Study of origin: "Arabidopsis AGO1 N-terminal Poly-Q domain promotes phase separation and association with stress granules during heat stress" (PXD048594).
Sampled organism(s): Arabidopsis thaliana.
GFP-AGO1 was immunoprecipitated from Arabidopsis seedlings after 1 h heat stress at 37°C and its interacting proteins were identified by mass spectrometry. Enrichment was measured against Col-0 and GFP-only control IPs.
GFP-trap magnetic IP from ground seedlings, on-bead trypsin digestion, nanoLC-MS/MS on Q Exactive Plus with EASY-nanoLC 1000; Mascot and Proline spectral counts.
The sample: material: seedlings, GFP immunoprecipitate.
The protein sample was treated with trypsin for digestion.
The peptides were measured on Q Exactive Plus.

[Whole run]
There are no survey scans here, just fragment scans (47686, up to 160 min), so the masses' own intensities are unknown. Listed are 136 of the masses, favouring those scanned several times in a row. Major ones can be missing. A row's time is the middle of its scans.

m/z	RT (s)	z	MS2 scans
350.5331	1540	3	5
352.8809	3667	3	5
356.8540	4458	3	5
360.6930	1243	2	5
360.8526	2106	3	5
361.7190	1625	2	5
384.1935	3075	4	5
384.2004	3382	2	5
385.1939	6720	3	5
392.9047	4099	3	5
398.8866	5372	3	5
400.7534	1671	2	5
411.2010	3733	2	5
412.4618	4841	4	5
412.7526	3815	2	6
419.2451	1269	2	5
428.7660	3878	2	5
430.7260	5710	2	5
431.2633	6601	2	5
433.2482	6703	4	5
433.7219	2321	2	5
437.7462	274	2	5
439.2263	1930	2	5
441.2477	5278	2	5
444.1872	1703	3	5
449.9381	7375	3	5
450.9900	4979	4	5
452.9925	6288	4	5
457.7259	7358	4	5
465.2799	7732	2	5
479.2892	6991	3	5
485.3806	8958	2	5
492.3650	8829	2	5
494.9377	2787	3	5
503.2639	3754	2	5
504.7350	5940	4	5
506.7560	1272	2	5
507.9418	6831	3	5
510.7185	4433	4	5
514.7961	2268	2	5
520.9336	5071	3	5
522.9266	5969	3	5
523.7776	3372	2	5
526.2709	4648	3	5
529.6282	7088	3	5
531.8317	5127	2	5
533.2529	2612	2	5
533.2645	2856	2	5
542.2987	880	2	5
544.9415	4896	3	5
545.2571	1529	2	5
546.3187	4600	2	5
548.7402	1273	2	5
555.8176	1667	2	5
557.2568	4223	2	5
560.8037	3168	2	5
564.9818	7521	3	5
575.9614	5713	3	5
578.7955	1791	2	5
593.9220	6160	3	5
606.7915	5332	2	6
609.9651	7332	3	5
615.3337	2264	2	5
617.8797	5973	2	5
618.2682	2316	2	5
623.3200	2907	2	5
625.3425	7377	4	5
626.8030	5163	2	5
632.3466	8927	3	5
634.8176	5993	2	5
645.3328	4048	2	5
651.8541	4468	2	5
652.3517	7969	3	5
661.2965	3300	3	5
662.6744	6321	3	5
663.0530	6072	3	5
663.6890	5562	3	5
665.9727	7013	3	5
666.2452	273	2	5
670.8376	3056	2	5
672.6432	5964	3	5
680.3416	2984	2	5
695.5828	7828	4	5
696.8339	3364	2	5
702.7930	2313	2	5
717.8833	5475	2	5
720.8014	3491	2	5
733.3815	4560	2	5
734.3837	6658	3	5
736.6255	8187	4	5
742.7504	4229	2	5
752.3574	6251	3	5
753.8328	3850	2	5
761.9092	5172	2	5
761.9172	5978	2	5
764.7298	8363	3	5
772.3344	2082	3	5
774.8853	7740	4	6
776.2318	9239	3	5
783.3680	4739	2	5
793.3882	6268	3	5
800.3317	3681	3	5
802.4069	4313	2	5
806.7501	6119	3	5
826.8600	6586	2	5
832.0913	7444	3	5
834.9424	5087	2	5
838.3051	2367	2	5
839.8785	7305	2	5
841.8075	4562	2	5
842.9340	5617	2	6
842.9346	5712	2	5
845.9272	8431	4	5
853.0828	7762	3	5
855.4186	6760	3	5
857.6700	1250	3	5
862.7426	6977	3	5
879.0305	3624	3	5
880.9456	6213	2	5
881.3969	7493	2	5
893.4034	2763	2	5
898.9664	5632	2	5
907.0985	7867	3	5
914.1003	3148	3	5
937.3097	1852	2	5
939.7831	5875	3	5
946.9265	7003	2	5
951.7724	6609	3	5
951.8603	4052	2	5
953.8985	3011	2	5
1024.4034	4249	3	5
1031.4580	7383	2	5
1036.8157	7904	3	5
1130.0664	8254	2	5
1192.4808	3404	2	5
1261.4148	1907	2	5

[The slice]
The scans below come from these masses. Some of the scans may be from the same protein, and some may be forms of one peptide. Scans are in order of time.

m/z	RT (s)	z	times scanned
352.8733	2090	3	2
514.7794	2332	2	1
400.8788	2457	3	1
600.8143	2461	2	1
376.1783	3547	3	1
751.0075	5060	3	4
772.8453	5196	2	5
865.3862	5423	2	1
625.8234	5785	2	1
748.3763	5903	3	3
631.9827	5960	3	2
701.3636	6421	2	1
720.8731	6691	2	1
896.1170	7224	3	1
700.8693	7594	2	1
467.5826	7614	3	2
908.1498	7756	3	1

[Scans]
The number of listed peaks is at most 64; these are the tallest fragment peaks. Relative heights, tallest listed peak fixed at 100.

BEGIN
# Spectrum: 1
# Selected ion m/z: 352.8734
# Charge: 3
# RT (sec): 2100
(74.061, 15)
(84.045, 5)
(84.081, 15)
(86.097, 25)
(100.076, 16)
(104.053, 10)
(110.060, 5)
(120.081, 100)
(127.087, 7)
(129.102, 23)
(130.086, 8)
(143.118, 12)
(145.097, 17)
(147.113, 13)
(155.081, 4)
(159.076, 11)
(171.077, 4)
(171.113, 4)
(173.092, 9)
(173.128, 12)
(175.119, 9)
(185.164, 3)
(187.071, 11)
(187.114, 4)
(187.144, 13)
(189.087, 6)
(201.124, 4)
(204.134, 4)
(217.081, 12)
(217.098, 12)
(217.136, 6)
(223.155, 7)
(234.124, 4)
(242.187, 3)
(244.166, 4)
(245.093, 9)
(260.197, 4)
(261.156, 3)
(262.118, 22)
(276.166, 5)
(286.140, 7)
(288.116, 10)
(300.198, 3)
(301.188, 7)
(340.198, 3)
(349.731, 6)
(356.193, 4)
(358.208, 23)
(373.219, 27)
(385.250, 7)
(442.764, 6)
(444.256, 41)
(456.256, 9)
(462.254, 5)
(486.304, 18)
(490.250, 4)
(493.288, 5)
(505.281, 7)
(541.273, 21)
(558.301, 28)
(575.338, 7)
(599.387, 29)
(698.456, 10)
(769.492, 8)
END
Ions assigned: 74.061 y1++; 84.081 imm K-NH3; 86.097 imm L/I; 129.102 y1-H2O; 130.086 y1-NH3; 145.097 a2; 147.113 y1; 155.081 b2-H2O; 173.092 b2; 204.134 y2; 286.140 internal DAV; 288.116 b3; 300.198 y6++; 301.188 y3; 340.198 y4-H2O; 349.731 y7++; 358.208 y4; 385.250 y8++; 442.764 y9++; 486.304 y5; 493.288 y10++; 599.387 y6; 698.456 y7; 769.492 y8
First choice: ATDAVIKGPGK
Match probability: 99%
Alternatives: n/a
Source protein: Cytosolic isocitrate dehydrogenase [NADP] (CICDH, Q9SRZ6)

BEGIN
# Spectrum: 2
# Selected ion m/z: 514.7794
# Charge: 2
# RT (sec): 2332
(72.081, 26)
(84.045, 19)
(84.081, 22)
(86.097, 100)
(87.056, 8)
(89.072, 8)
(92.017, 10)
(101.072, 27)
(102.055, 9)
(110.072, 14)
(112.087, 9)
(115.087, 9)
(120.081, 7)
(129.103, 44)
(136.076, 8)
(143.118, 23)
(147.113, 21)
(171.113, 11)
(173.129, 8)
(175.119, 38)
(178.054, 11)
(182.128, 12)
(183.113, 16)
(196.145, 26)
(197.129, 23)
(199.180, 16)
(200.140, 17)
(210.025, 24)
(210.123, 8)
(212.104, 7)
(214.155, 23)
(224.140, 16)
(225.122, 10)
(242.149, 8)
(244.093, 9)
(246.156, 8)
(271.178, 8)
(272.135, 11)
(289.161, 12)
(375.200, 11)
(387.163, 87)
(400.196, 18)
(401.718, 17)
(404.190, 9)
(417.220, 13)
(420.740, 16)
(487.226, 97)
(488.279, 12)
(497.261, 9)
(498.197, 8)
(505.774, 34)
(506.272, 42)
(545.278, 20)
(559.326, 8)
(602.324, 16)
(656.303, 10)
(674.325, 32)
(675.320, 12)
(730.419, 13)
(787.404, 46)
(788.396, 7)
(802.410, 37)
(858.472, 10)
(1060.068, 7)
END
Ions assigned: 84.045 imm E-H2O; 86.097 imm L/I; 87.056 imm N; 101.072 a1; 102.055 imm E; 112.087 imm R-NH3; 175.119 y1; 214.155 a2; 224.140 b2-H2O; 225.122 b2-NH3; 242.149 b2; 272.135 y2-NH3; 289.161 y2; 400.196 y3-NH3; 417.220 y3; 505.774 precursor-H2O++; 506.272 precursor-H2O++ isotope; 545.278 y4; 656.303 y5-H2O; 674.325 y5; 787.404 y6
First choice: QLLEQQNR
Match probability: 99%
Alternatives: n/a
Source protein: BEL1-like homeodomain protein 4 (BLH4, Q94KL5)

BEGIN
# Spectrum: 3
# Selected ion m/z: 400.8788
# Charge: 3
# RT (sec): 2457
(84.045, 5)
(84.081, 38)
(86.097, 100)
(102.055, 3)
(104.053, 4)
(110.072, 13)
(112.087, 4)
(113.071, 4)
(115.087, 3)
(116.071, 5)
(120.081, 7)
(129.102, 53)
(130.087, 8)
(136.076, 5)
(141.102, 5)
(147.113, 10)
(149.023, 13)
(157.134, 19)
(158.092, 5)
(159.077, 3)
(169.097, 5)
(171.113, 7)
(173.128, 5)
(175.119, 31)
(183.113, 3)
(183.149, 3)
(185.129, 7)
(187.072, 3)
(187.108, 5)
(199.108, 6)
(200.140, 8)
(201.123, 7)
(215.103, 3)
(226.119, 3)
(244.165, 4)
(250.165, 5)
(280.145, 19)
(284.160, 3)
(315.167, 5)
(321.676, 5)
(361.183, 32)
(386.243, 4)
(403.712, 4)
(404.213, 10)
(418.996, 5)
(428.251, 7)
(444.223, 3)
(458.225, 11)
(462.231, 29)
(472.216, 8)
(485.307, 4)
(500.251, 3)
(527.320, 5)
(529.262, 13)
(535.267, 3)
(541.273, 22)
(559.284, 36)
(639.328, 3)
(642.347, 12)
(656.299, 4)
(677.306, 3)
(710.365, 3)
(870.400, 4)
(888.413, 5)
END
Ions assigned: 84.045 imm E-H2O; 84.081 imm K-NH3; 86.097 imm L/I; 102.055 imm E; 112.087 imm R-NH3; 157.134 a2; 158.092 y1-NH3; 159.077 internal TG; 171.113 internal PT-CO; 175.119 y1; 185.129 b2; 187.072 internal GE; 187.108 internal DV-CO; 199.108 internal PT; 200.140 internal AK; 215.103 internal DV; 280.145 y5++; 315.167 internal AKD; 321.676 b6++; 361.183 y3; 428.251 b4; 444.223 y4-H2O; 458.225 internal KDVD; 462.231 y4; 527.320 b5; 535.267 y10-H2O++; 541.273 y5-H2O; 559.284 y5; 642.347 b6; 656.299 y6-H2O; 870.400 y8-H2O; 888.413 y8
First choice: LAKDVDPTGER
Match probability: 99%
Alternatives: n/a
Source protein: Phragmoplastin DRP1E (DRP1E, Q9FNX5)

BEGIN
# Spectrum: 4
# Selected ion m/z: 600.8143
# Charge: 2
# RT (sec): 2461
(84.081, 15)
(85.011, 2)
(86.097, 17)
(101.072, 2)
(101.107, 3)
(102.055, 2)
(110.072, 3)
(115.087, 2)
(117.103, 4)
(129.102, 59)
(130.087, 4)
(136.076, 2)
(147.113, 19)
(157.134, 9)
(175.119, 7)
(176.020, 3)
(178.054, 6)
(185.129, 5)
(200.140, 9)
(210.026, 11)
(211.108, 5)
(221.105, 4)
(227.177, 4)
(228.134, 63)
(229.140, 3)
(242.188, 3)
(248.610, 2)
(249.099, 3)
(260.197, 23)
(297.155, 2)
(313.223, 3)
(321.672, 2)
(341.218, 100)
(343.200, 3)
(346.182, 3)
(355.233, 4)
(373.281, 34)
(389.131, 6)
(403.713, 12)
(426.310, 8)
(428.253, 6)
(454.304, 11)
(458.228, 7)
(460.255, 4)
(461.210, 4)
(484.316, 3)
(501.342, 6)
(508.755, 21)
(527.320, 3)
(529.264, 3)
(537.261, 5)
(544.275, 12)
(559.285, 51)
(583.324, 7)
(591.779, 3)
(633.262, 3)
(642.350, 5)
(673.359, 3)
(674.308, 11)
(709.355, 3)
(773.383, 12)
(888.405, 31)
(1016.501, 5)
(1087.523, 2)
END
The same neutral mass as scan 3, in a different charge state and at about the same time. Shared peaks include that scan's b2, b4, b5, b6, b6++, y1, y5 and y8.
Ions assigned: 84.081 imm K-NH3; 86.097 imm L/I; 101.107 imm K; 102.055 imm E; 157.134 a2; 175.119 y1; 185.129 b2; 313.223 b3; 321.672 b6++; 343.200 internal KDV; 428.253 b4; 458.228 internal KDVD; 508.755 y9++; 527.320 b5; 544.275 y10++; 559.285 y5; 642.350 b6; 674.308 y6; 773.383 y7; 888.405 y8; 1016.501 y9
First choice: LAKDVDPTGER
Match probability: 99%
Alternatives: n/a
Source protein: Phragmoplastin DRP1E (DRP1E, Q9FNX5)

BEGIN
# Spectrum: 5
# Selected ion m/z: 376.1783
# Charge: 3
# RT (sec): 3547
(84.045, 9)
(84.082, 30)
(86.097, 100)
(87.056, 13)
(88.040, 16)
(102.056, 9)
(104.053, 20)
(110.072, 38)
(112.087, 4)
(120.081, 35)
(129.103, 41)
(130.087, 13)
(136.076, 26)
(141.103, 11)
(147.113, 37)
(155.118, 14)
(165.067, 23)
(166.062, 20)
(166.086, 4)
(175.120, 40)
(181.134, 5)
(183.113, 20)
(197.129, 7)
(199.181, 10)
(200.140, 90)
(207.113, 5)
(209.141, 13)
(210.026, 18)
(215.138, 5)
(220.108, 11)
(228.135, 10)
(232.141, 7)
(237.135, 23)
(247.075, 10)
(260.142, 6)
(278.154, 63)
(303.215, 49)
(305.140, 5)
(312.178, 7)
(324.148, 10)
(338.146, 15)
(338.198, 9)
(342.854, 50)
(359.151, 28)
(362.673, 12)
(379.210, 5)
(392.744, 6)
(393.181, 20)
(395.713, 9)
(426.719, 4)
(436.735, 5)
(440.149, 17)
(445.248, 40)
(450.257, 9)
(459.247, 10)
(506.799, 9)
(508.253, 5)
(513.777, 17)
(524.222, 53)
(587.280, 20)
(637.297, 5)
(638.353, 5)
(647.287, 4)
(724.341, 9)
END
Ions assigned: 84.045 imm E-H2O; 84.082 imm K-NH3; 102.056 imm E; 129.103 y1-H2O; 130.087 y1-NH3; 147.113 y1; 260.142 y5++
First choice: SSSATSSTAAEK
Match probability: 45%
Alternatives: anything else (55%)
Source protein: Auxin-responsive protein SAUR64 (SAUR64, Q0V7Z5), if the peptide is right

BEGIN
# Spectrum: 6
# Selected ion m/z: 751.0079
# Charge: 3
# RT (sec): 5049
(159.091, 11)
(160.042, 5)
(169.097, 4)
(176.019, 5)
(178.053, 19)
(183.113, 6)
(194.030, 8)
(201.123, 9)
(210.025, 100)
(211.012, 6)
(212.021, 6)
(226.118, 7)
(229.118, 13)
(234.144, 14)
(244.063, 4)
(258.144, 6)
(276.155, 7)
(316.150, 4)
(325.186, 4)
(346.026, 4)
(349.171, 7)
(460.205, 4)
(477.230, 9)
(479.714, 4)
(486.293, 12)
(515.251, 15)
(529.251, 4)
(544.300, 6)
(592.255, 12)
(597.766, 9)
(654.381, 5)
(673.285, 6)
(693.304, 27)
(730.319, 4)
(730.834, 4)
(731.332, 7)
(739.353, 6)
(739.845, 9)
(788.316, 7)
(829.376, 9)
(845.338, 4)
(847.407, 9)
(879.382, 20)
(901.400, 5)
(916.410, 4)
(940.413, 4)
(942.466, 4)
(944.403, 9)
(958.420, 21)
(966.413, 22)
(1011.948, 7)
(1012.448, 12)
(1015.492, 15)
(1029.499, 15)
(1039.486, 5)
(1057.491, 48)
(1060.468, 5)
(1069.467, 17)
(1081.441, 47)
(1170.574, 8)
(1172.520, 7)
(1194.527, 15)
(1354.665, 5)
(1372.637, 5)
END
Ions assigned: no assignments
First choice: no confident match

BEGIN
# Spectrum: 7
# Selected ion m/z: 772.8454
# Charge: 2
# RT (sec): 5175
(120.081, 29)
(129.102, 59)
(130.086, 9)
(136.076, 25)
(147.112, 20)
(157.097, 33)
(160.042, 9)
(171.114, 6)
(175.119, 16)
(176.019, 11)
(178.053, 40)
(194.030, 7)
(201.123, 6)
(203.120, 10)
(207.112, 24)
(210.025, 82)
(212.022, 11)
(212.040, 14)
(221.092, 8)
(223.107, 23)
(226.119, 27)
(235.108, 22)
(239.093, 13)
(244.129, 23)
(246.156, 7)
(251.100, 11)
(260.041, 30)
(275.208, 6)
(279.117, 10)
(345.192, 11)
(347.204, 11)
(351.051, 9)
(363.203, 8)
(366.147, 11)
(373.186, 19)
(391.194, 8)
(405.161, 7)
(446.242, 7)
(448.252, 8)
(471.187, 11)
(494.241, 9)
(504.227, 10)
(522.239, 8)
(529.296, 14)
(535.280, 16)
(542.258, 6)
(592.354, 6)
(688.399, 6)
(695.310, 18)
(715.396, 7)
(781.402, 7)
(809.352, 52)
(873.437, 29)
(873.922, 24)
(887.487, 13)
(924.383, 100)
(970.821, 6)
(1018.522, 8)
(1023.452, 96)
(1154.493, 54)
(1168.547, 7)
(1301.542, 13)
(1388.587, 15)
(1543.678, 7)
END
Ions assigned: 120.081 imm F; 129.102 a2; 157.097 b2; 175.119 y1; 207.112 internal SF-CO; 226.119 b3-H2O; 235.108 internal SF; 244.129 b3; 246.156 y2; 279.117 internal FM; 347.204 y3; 363.203 a4; 366.147 internal SFM; 373.186 b4-H2O; 391.194 b4; 448.252 y4; 494.241 a5; 504.227 b5-H2O; 522.239 b5; 535.280 y5; 695.310 y6; 809.352 y7; 924.383 y8; 1023.452 y9; 1154.493 y10; 1301.542 y11; 1388.587 y12
First choice: GVSFMVDNC[Carbamidomethyl]STTAR
Match probability: 99%
Alternatives: n/a
Source protein: Ketol-acid reductoisomerase, chloroplastic (At3g58610, Q05758)

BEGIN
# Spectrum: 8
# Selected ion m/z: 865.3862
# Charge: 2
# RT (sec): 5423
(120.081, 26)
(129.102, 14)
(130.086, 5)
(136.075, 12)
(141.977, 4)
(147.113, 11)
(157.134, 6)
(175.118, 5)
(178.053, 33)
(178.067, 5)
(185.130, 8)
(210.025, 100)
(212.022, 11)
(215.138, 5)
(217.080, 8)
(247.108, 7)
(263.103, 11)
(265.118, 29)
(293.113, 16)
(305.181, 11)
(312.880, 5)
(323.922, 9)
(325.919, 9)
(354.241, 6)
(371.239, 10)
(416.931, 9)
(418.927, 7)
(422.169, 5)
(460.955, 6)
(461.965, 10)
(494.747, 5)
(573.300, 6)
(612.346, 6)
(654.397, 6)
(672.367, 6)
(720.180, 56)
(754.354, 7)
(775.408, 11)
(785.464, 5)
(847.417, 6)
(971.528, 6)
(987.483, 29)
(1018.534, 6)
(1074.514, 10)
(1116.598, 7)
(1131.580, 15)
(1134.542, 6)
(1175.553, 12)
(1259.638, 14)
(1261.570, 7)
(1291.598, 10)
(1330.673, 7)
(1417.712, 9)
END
Ions assigned: 120.081 imm F; 129.102 y1-H2O; 130.086 y1-NH3; 136.075 imm Y; 147.113 y1; 265.118 a2; 293.113 b2; 305.181 y3; 422.169 b3-H2O; 612.346 y6; 775.408 y7; 987.483 y9; 1074.514 y10
First choice: EYFDTSPDYGHLASK
Match probability: 99%
Alternatives: n/a
Source protein: Phragmoplastin DRP1E (DRP1E, Q9FNX5)

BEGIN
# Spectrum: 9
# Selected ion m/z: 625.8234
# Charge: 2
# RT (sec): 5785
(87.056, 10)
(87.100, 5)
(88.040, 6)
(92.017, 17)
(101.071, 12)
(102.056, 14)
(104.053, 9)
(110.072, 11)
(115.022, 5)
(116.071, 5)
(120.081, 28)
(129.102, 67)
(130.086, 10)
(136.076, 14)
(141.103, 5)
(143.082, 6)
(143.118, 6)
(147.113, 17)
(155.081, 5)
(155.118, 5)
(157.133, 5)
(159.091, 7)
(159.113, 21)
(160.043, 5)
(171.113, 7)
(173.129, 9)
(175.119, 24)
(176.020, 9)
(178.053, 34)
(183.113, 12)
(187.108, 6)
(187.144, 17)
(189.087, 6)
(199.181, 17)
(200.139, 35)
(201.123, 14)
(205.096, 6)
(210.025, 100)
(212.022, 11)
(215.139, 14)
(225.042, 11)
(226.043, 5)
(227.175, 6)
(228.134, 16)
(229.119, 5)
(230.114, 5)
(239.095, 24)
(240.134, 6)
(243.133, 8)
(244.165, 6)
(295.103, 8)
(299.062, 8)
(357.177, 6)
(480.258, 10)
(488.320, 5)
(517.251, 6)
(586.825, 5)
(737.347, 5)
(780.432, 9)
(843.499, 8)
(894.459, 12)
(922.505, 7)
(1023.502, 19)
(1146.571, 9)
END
Ions assigned: 87.056 a1; 102.056 imm E; 136.076 imm Y; 175.119 y1; 200.139 a2; 228.134 b2; 357.177 b3; 488.320 y4; 780.432 y6; 894.459 y7; 1023.502 y8
First choice: NLENYELLSR
Match probability: 99%
Alternatives: n/a
Source protein: Myosin-15 (XI-I, Q0WPU1)

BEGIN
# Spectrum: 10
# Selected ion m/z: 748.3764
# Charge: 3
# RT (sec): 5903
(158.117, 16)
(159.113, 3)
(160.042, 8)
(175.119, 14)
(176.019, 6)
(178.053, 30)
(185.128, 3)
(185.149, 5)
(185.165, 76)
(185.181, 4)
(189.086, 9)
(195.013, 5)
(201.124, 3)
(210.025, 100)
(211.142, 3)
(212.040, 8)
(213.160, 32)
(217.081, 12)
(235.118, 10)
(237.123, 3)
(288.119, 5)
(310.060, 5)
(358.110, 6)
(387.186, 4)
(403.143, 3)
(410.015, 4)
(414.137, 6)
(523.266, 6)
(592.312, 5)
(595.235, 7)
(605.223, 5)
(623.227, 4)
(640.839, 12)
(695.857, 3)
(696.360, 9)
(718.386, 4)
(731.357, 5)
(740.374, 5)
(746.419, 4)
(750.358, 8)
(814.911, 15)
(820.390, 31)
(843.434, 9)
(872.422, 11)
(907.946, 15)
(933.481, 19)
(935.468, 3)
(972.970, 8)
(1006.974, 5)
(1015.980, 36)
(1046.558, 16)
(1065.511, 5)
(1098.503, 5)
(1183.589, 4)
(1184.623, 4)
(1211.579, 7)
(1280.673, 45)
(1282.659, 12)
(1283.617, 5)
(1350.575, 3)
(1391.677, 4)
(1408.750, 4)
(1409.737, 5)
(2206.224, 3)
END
Ions assigned: 175.119 y1; 185.128 internal IA; 185.165 a2; 189.086 internal SE-CO; 213.160 b2; 217.081 internal SE; 235.118 internal PH; 288.119 internal SEA; 387.186 internal VSEA; 403.143 internal SEAD; 523.266 y4; 592.312 y10++; 640.839 y11++; 695.857 y12-H2O++; 696.360 y12-NH3++; 731.357 y6-H2O; 814.911 y14++; 820.390 y7; 872.422 y15++; 907.946 y16++; 933.481 y8; 1006.974 y18-H2O++; 1015.980 y18++; 1046.558 y9; 1065.511 y19++; 1280.673 y11; 1408.750 y12
First choice: IVSEADGYQPHLIAPEQGYR
Match probability: 99%
Alternatives: n/a
Source protein: Phragmoplastin DRP1E (DRP1E, Q9FNX5)

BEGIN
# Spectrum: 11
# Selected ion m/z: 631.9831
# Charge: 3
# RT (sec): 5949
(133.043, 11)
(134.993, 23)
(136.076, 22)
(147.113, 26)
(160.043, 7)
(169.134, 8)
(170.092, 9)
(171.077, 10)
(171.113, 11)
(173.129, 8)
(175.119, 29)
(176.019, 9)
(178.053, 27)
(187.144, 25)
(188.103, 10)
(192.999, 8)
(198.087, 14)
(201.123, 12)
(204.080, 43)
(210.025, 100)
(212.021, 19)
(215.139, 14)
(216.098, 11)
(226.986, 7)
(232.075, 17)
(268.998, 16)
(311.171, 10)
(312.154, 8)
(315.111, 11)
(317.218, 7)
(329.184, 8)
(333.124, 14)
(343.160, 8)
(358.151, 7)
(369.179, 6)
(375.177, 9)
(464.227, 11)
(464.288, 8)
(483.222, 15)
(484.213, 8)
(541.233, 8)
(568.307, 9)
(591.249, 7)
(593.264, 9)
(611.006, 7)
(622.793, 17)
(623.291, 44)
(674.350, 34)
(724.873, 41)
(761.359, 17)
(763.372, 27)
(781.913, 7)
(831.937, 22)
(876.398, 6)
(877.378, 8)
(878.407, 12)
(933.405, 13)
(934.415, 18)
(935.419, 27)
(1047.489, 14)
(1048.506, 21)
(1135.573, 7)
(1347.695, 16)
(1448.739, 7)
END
Ions assigned: 133.043 a1; 147.113 y1; 204.080 a2; 232.075 b2; 315.111 b3-H2O; 317.218 y3; 333.124 b3; 464.288 y4; 568.307 y10++; 674.350 y12++; 724.873 y13++; 831.937 y15++; 1347.695 y12; 1448.739 y13
First choice: C[Carbamidomethyl]ATITPDEGRVTEFGLK
Match probability: 99%
Alternatives: n/a
Source protein: Cytosolic isocitrate dehydrogenase [NADP] (CICDH, Q9SRZ6)

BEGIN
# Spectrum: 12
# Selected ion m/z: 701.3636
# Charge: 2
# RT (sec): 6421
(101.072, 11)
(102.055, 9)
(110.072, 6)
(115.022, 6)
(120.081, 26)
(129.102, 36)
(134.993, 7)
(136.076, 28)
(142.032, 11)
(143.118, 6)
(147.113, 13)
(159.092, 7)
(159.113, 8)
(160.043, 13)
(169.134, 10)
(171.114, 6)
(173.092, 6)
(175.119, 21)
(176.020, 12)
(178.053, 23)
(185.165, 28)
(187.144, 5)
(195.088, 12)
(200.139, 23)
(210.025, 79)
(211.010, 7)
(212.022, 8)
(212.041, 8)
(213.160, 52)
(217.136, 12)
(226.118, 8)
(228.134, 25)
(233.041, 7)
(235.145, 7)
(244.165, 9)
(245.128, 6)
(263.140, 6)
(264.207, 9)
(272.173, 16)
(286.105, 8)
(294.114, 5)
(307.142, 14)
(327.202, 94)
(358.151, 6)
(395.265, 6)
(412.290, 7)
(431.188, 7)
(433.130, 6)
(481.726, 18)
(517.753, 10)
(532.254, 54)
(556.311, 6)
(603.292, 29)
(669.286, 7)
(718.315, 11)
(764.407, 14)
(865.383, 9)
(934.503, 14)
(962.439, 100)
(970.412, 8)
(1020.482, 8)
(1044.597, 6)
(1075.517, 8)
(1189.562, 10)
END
Ions assigned: 101.072 imm Q; 120.081 imm F; 129.102 y1-H2O; 147.113 y1; 185.165 a2; 200.139 internal LN-CO; 213.160 b2; 226.118 internal PQ; 228.134 internal LN; 245.128 internal PF; 307.142 y2; 327.202 b3; 431.188 internal PFDA; 481.726 y8++; 532.254 y4; 603.292 y5; 718.315 y6; 865.383 y7; 962.439 y8; 1075.517 y9; 1189.562 y10
First choice: VLNLPFDAPQC[Carbamidomethyl]K
Match probability: 99%
Alternatives: n/a
Source protein: Uncharacterized protein AT4g38370 (F22I13.140, Q9SVE8)

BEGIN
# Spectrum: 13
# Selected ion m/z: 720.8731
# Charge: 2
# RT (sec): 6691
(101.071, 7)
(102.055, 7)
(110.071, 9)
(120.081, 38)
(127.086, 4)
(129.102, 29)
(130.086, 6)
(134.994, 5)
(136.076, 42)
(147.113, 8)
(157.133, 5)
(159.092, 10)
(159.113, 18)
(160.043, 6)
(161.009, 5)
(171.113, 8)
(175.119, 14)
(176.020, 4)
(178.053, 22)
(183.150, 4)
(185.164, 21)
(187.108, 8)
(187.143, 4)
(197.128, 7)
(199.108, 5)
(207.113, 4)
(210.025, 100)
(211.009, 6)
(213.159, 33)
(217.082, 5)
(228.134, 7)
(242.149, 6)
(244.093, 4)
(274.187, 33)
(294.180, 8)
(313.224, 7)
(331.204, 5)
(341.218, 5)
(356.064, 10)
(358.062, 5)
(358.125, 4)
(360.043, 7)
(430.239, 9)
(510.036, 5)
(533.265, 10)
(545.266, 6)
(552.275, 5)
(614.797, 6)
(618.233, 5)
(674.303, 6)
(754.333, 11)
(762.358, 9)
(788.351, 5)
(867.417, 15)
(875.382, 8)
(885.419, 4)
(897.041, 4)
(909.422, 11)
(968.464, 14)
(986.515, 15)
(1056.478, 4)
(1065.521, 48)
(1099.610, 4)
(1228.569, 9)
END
Ions assigned: 136.076 imm Y; 175.119 y1; 185.164 a2; 213.159 b2; 274.187 y2; 533.265 y9++; 552.275 y4; 614.797 y10++; 754.333 y6; 867.417 y7; 968.464 y8; 1065.521 y9; 1228.569 y10
First choice: VLYPTLSDYDVR
Match probability: 99%
Alternatives: n/a
Source protein: Casein kinase II subunit alpha-4, chloroplastic (CKA4, O64816)

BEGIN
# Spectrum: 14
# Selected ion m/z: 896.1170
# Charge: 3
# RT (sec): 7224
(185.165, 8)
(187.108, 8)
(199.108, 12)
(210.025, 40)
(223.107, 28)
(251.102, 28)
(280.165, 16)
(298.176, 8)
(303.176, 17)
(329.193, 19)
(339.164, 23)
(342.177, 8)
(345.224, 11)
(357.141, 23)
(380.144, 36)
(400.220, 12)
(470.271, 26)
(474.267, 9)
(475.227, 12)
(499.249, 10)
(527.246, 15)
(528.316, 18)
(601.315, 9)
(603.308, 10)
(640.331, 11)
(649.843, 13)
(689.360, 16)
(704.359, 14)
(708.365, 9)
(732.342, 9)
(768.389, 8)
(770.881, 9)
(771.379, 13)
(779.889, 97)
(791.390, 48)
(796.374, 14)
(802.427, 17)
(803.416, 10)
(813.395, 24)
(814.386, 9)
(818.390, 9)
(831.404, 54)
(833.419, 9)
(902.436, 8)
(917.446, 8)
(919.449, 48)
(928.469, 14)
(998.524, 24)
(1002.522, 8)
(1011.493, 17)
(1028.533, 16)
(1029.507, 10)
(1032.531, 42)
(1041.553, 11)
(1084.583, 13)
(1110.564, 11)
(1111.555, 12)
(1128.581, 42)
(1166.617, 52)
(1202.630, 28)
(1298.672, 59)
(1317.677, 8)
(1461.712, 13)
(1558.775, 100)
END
Ions assigned: 199.108 internal PT; 280.165 internal VPT-H2O; 298.176 internal VPT; 342.177 internal NAGV; 345.224 y3; 357.141 internal PGSD; 474.267 y4; 527.246 internal PGSDGL; 603.308 y5; 704.359 y6; 732.342 b7; 770.881 y15-H2O++; 771.379 b16++; 779.889 y15++; 791.390 y7; 813.395 b8-H2O; 814.386 b8-NH3; 831.404 b8; 902.436 y8-NH3; 919.449 y8; 928.469 b9; 1011.493 b10-H2O; 1029.507 b10; 1032.531 y9; 1110.564 b11-H2O; 1111.555 b11-NH3; 1128.581 b11; 1202.630 y11; 1317.677 y12; 1461.712 y14; 1558.775 y15
First choice: ETMKNAGVPTVPGSDGLLQSTEEAVR
Match probability: 99%
Alternatives: n/a
Source protein: Biotin carboxylase, chloroplastic (CAC2, O04983)

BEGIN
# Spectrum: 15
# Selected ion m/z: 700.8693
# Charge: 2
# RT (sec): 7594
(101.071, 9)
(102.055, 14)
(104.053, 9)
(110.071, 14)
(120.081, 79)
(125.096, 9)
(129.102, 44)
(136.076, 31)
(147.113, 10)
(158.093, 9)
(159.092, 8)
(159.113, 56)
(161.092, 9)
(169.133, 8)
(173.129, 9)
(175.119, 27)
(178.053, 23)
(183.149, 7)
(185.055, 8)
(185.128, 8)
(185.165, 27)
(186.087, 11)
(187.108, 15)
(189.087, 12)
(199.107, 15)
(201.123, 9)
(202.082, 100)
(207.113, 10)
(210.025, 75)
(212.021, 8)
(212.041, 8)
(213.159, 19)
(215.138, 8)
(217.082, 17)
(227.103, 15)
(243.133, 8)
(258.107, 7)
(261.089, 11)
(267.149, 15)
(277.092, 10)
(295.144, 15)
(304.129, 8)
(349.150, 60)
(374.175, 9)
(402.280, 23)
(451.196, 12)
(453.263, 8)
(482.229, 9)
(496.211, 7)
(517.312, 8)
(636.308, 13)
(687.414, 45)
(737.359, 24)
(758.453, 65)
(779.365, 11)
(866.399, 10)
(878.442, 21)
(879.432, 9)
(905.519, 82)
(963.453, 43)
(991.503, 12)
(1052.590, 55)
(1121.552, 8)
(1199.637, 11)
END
Ions assigned: 120.081 imm F; 158.093 y1-NH3; 175.119 y1; 185.055 b2-NH3; 202.082 b2; 267.149 internal FF-CO; 295.144 internal FF; 349.150 b3; 402.280 y3; 453.263 y8++; 496.211 b4; 517.312 y4; 687.414 y6; 758.453 y7; 905.519 y8; 1052.590 y9
First choice: SNFFFAGIDKVR
Match probability: 99%
Alternatives: n/a
Source protein: 3-hydroxyacyl-[acyl-carrier-protein] dehydratase (At5g10160, Q9LX13)

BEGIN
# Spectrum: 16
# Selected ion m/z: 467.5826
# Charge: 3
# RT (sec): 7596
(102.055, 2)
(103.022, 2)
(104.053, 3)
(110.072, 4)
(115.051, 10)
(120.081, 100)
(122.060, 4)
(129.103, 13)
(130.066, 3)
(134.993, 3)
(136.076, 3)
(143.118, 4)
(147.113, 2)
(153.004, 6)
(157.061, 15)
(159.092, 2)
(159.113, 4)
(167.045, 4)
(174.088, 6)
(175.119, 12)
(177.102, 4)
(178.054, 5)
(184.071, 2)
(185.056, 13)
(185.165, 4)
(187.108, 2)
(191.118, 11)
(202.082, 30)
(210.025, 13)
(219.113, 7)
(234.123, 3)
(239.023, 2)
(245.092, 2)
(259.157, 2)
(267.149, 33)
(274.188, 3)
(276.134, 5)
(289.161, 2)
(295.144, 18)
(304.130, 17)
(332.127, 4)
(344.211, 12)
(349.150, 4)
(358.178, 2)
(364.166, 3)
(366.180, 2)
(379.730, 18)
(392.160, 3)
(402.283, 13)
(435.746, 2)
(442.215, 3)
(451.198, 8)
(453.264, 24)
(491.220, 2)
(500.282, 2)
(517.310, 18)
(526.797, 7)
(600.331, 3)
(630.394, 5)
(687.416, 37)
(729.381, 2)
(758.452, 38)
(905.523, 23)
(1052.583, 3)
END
Same neutral mass as scan 15, at another charge and at about the same time. Recurring here: scan 15's y1, y3, y4, y6, y7, y8, y8++ and y9.
Ions assigned: 120.081 imm F; 174.088 a2; 175.119 y1; 184.071 b2-H2O; 185.056 b2-NH3; 191.118 internal FA-CO; 202.082 b2; 219.113 internal FA; 259.157 y4++; 267.149 internal FF-CO; 274.188 y2; 276.134 internal FAG; 295.144 internal FF; 332.127 b3-NH3; 344.211 y6++; 349.150 b3; 366.180 internal FFA; 379.730 y7++; 402.283 y3; 442.215 internal FFF; 453.264 y8++; 500.282 y4-NH3; 517.310 y4; 526.797 y9++; 600.331 y10++; 630.394 y5; 687.416 y6; 758.452 y7; 905.523 y8; 1052.583 y9
First choice: SNFFFAGIDKVR
Match probability: 99%
Alternatives: n/a
Source protein: 3-hydroxyacyl-[acyl-carrier-protein] dehydratase (At5g10160, Q9LX13)

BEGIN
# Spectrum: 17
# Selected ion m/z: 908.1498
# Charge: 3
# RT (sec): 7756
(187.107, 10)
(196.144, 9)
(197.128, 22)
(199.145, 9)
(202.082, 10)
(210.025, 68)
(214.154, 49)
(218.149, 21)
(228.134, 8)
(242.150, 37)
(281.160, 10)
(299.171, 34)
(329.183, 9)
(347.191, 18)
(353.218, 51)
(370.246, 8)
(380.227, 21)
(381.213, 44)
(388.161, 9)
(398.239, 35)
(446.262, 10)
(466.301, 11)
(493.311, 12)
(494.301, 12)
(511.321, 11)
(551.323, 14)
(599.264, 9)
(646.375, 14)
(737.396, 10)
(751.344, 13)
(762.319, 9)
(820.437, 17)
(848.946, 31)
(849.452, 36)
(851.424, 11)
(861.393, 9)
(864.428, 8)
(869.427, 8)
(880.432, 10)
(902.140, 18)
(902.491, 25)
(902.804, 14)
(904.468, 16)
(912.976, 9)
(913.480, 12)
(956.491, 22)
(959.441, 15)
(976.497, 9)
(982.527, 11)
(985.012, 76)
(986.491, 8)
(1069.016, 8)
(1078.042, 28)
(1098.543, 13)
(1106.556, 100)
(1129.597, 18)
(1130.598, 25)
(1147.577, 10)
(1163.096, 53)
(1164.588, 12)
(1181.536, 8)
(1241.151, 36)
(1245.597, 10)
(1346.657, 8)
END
Ions assigned: 214.154 a2; 218.149 y2; 228.134 internal NL; 242.150 b2; 281.160 b3-H2O; 299.171 b3; 329.183 y3-H2O; 347.191 y3; 370.246 a4; 380.227 b4-H2O; 388.161 internal GWGS; 398.239 b4; 446.262 y4; 493.311 b5-H2O; 494.301 b5-NH3; 511.321 b5; 551.323 b6-NH3; 646.375 y6; 737.396 b7-NH3; 820.437 y15++; 848.946 y16++; 849.452 y16++ isotope; 902.140 precursor-H2O+++; 904.468 y17-NH3++; 912.976 y17++; 913.480 y17++ isotope; 956.491 y18++; 976.497 y19-NH3++; 985.012 y19++; 1078.042 y20++; 1106.556 y21++; 1163.096 y22++; 1241.151 y24++
First choice: QIGVIGWGSQGPAQAQNLRDSLVEAK
Match probability: 99%
Alternatives: n/a
Source protein: Ketol-acid reductoisomerase, chloroplastic (At3g58610, Q05758)

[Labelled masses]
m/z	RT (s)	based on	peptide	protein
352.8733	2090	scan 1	ATDAVIKGPGK	CICDH
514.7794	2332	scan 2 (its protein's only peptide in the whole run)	QLLEQQNR	BLH4 (rests on one peptide)
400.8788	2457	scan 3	LAKDVDPTGER	DRP1E
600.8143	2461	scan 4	LAKDVDPTGER	DRP1E
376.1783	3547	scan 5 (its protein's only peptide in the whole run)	SSSATSSTAAEK (only a guess)	SAUR64, if the peptide is right (rests on one peptide)
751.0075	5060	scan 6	unknown	-
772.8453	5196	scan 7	GVSFMVDNC[Carbamidomethyl]STTAR	At3g58610
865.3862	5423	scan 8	EYFDTSPDYGHLASK	DRP1E
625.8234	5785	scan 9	NLENYELLSR	XI-I
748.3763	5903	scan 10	IVSEADGYQPHLIAPEQGYR	DRP1E
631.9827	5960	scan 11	C[Carbamidomethyl]ATITPDEGRVTEFGLK	CICDH
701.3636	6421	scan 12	VLNLPFDAPQC[Carbamidomethyl]K	F22I13.140
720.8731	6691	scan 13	VLYPTLSDYDVR	CKA4
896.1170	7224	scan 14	ETMKNAGVPTVPGSDGLLQSTEEAVR	CAC2
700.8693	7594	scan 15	SNFFFAGIDKVR	3-hydroxyacyl-[acyl-carrier-protein] dehydratase (Q9LX13)
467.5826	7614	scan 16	SNFFFAGIDKVR	3-hydroxyacyl-[acyl-carrier-protein] dehydratase (Q9LX13)
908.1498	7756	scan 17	QIGVIGWGSQGPAQAQNLRDSLVEAK	At3g58610

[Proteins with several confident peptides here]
- Scans 1 and 11: 2 peptides of Cytosolic isocitrate dehydrogenase [NADP] (CICDH, Q9SRZ6). These scans cover residues 75-91 and 143-153 of its 410 residues.
- Scans 3, 4, 8 and 10: 3 peptides of Phragmoplastin DRP1E (DRP1E, Q9FNX5). These scans cover residues 201-211, 269-283 and 395-414 of its 624 residues.
- Scans 7 and 17: 2 peptides of Ketol-acid reductoisomerase, chloroplastic (At3g58610, Q05758). These scans cover residues 121-146 and 503-516 of its 591 residues.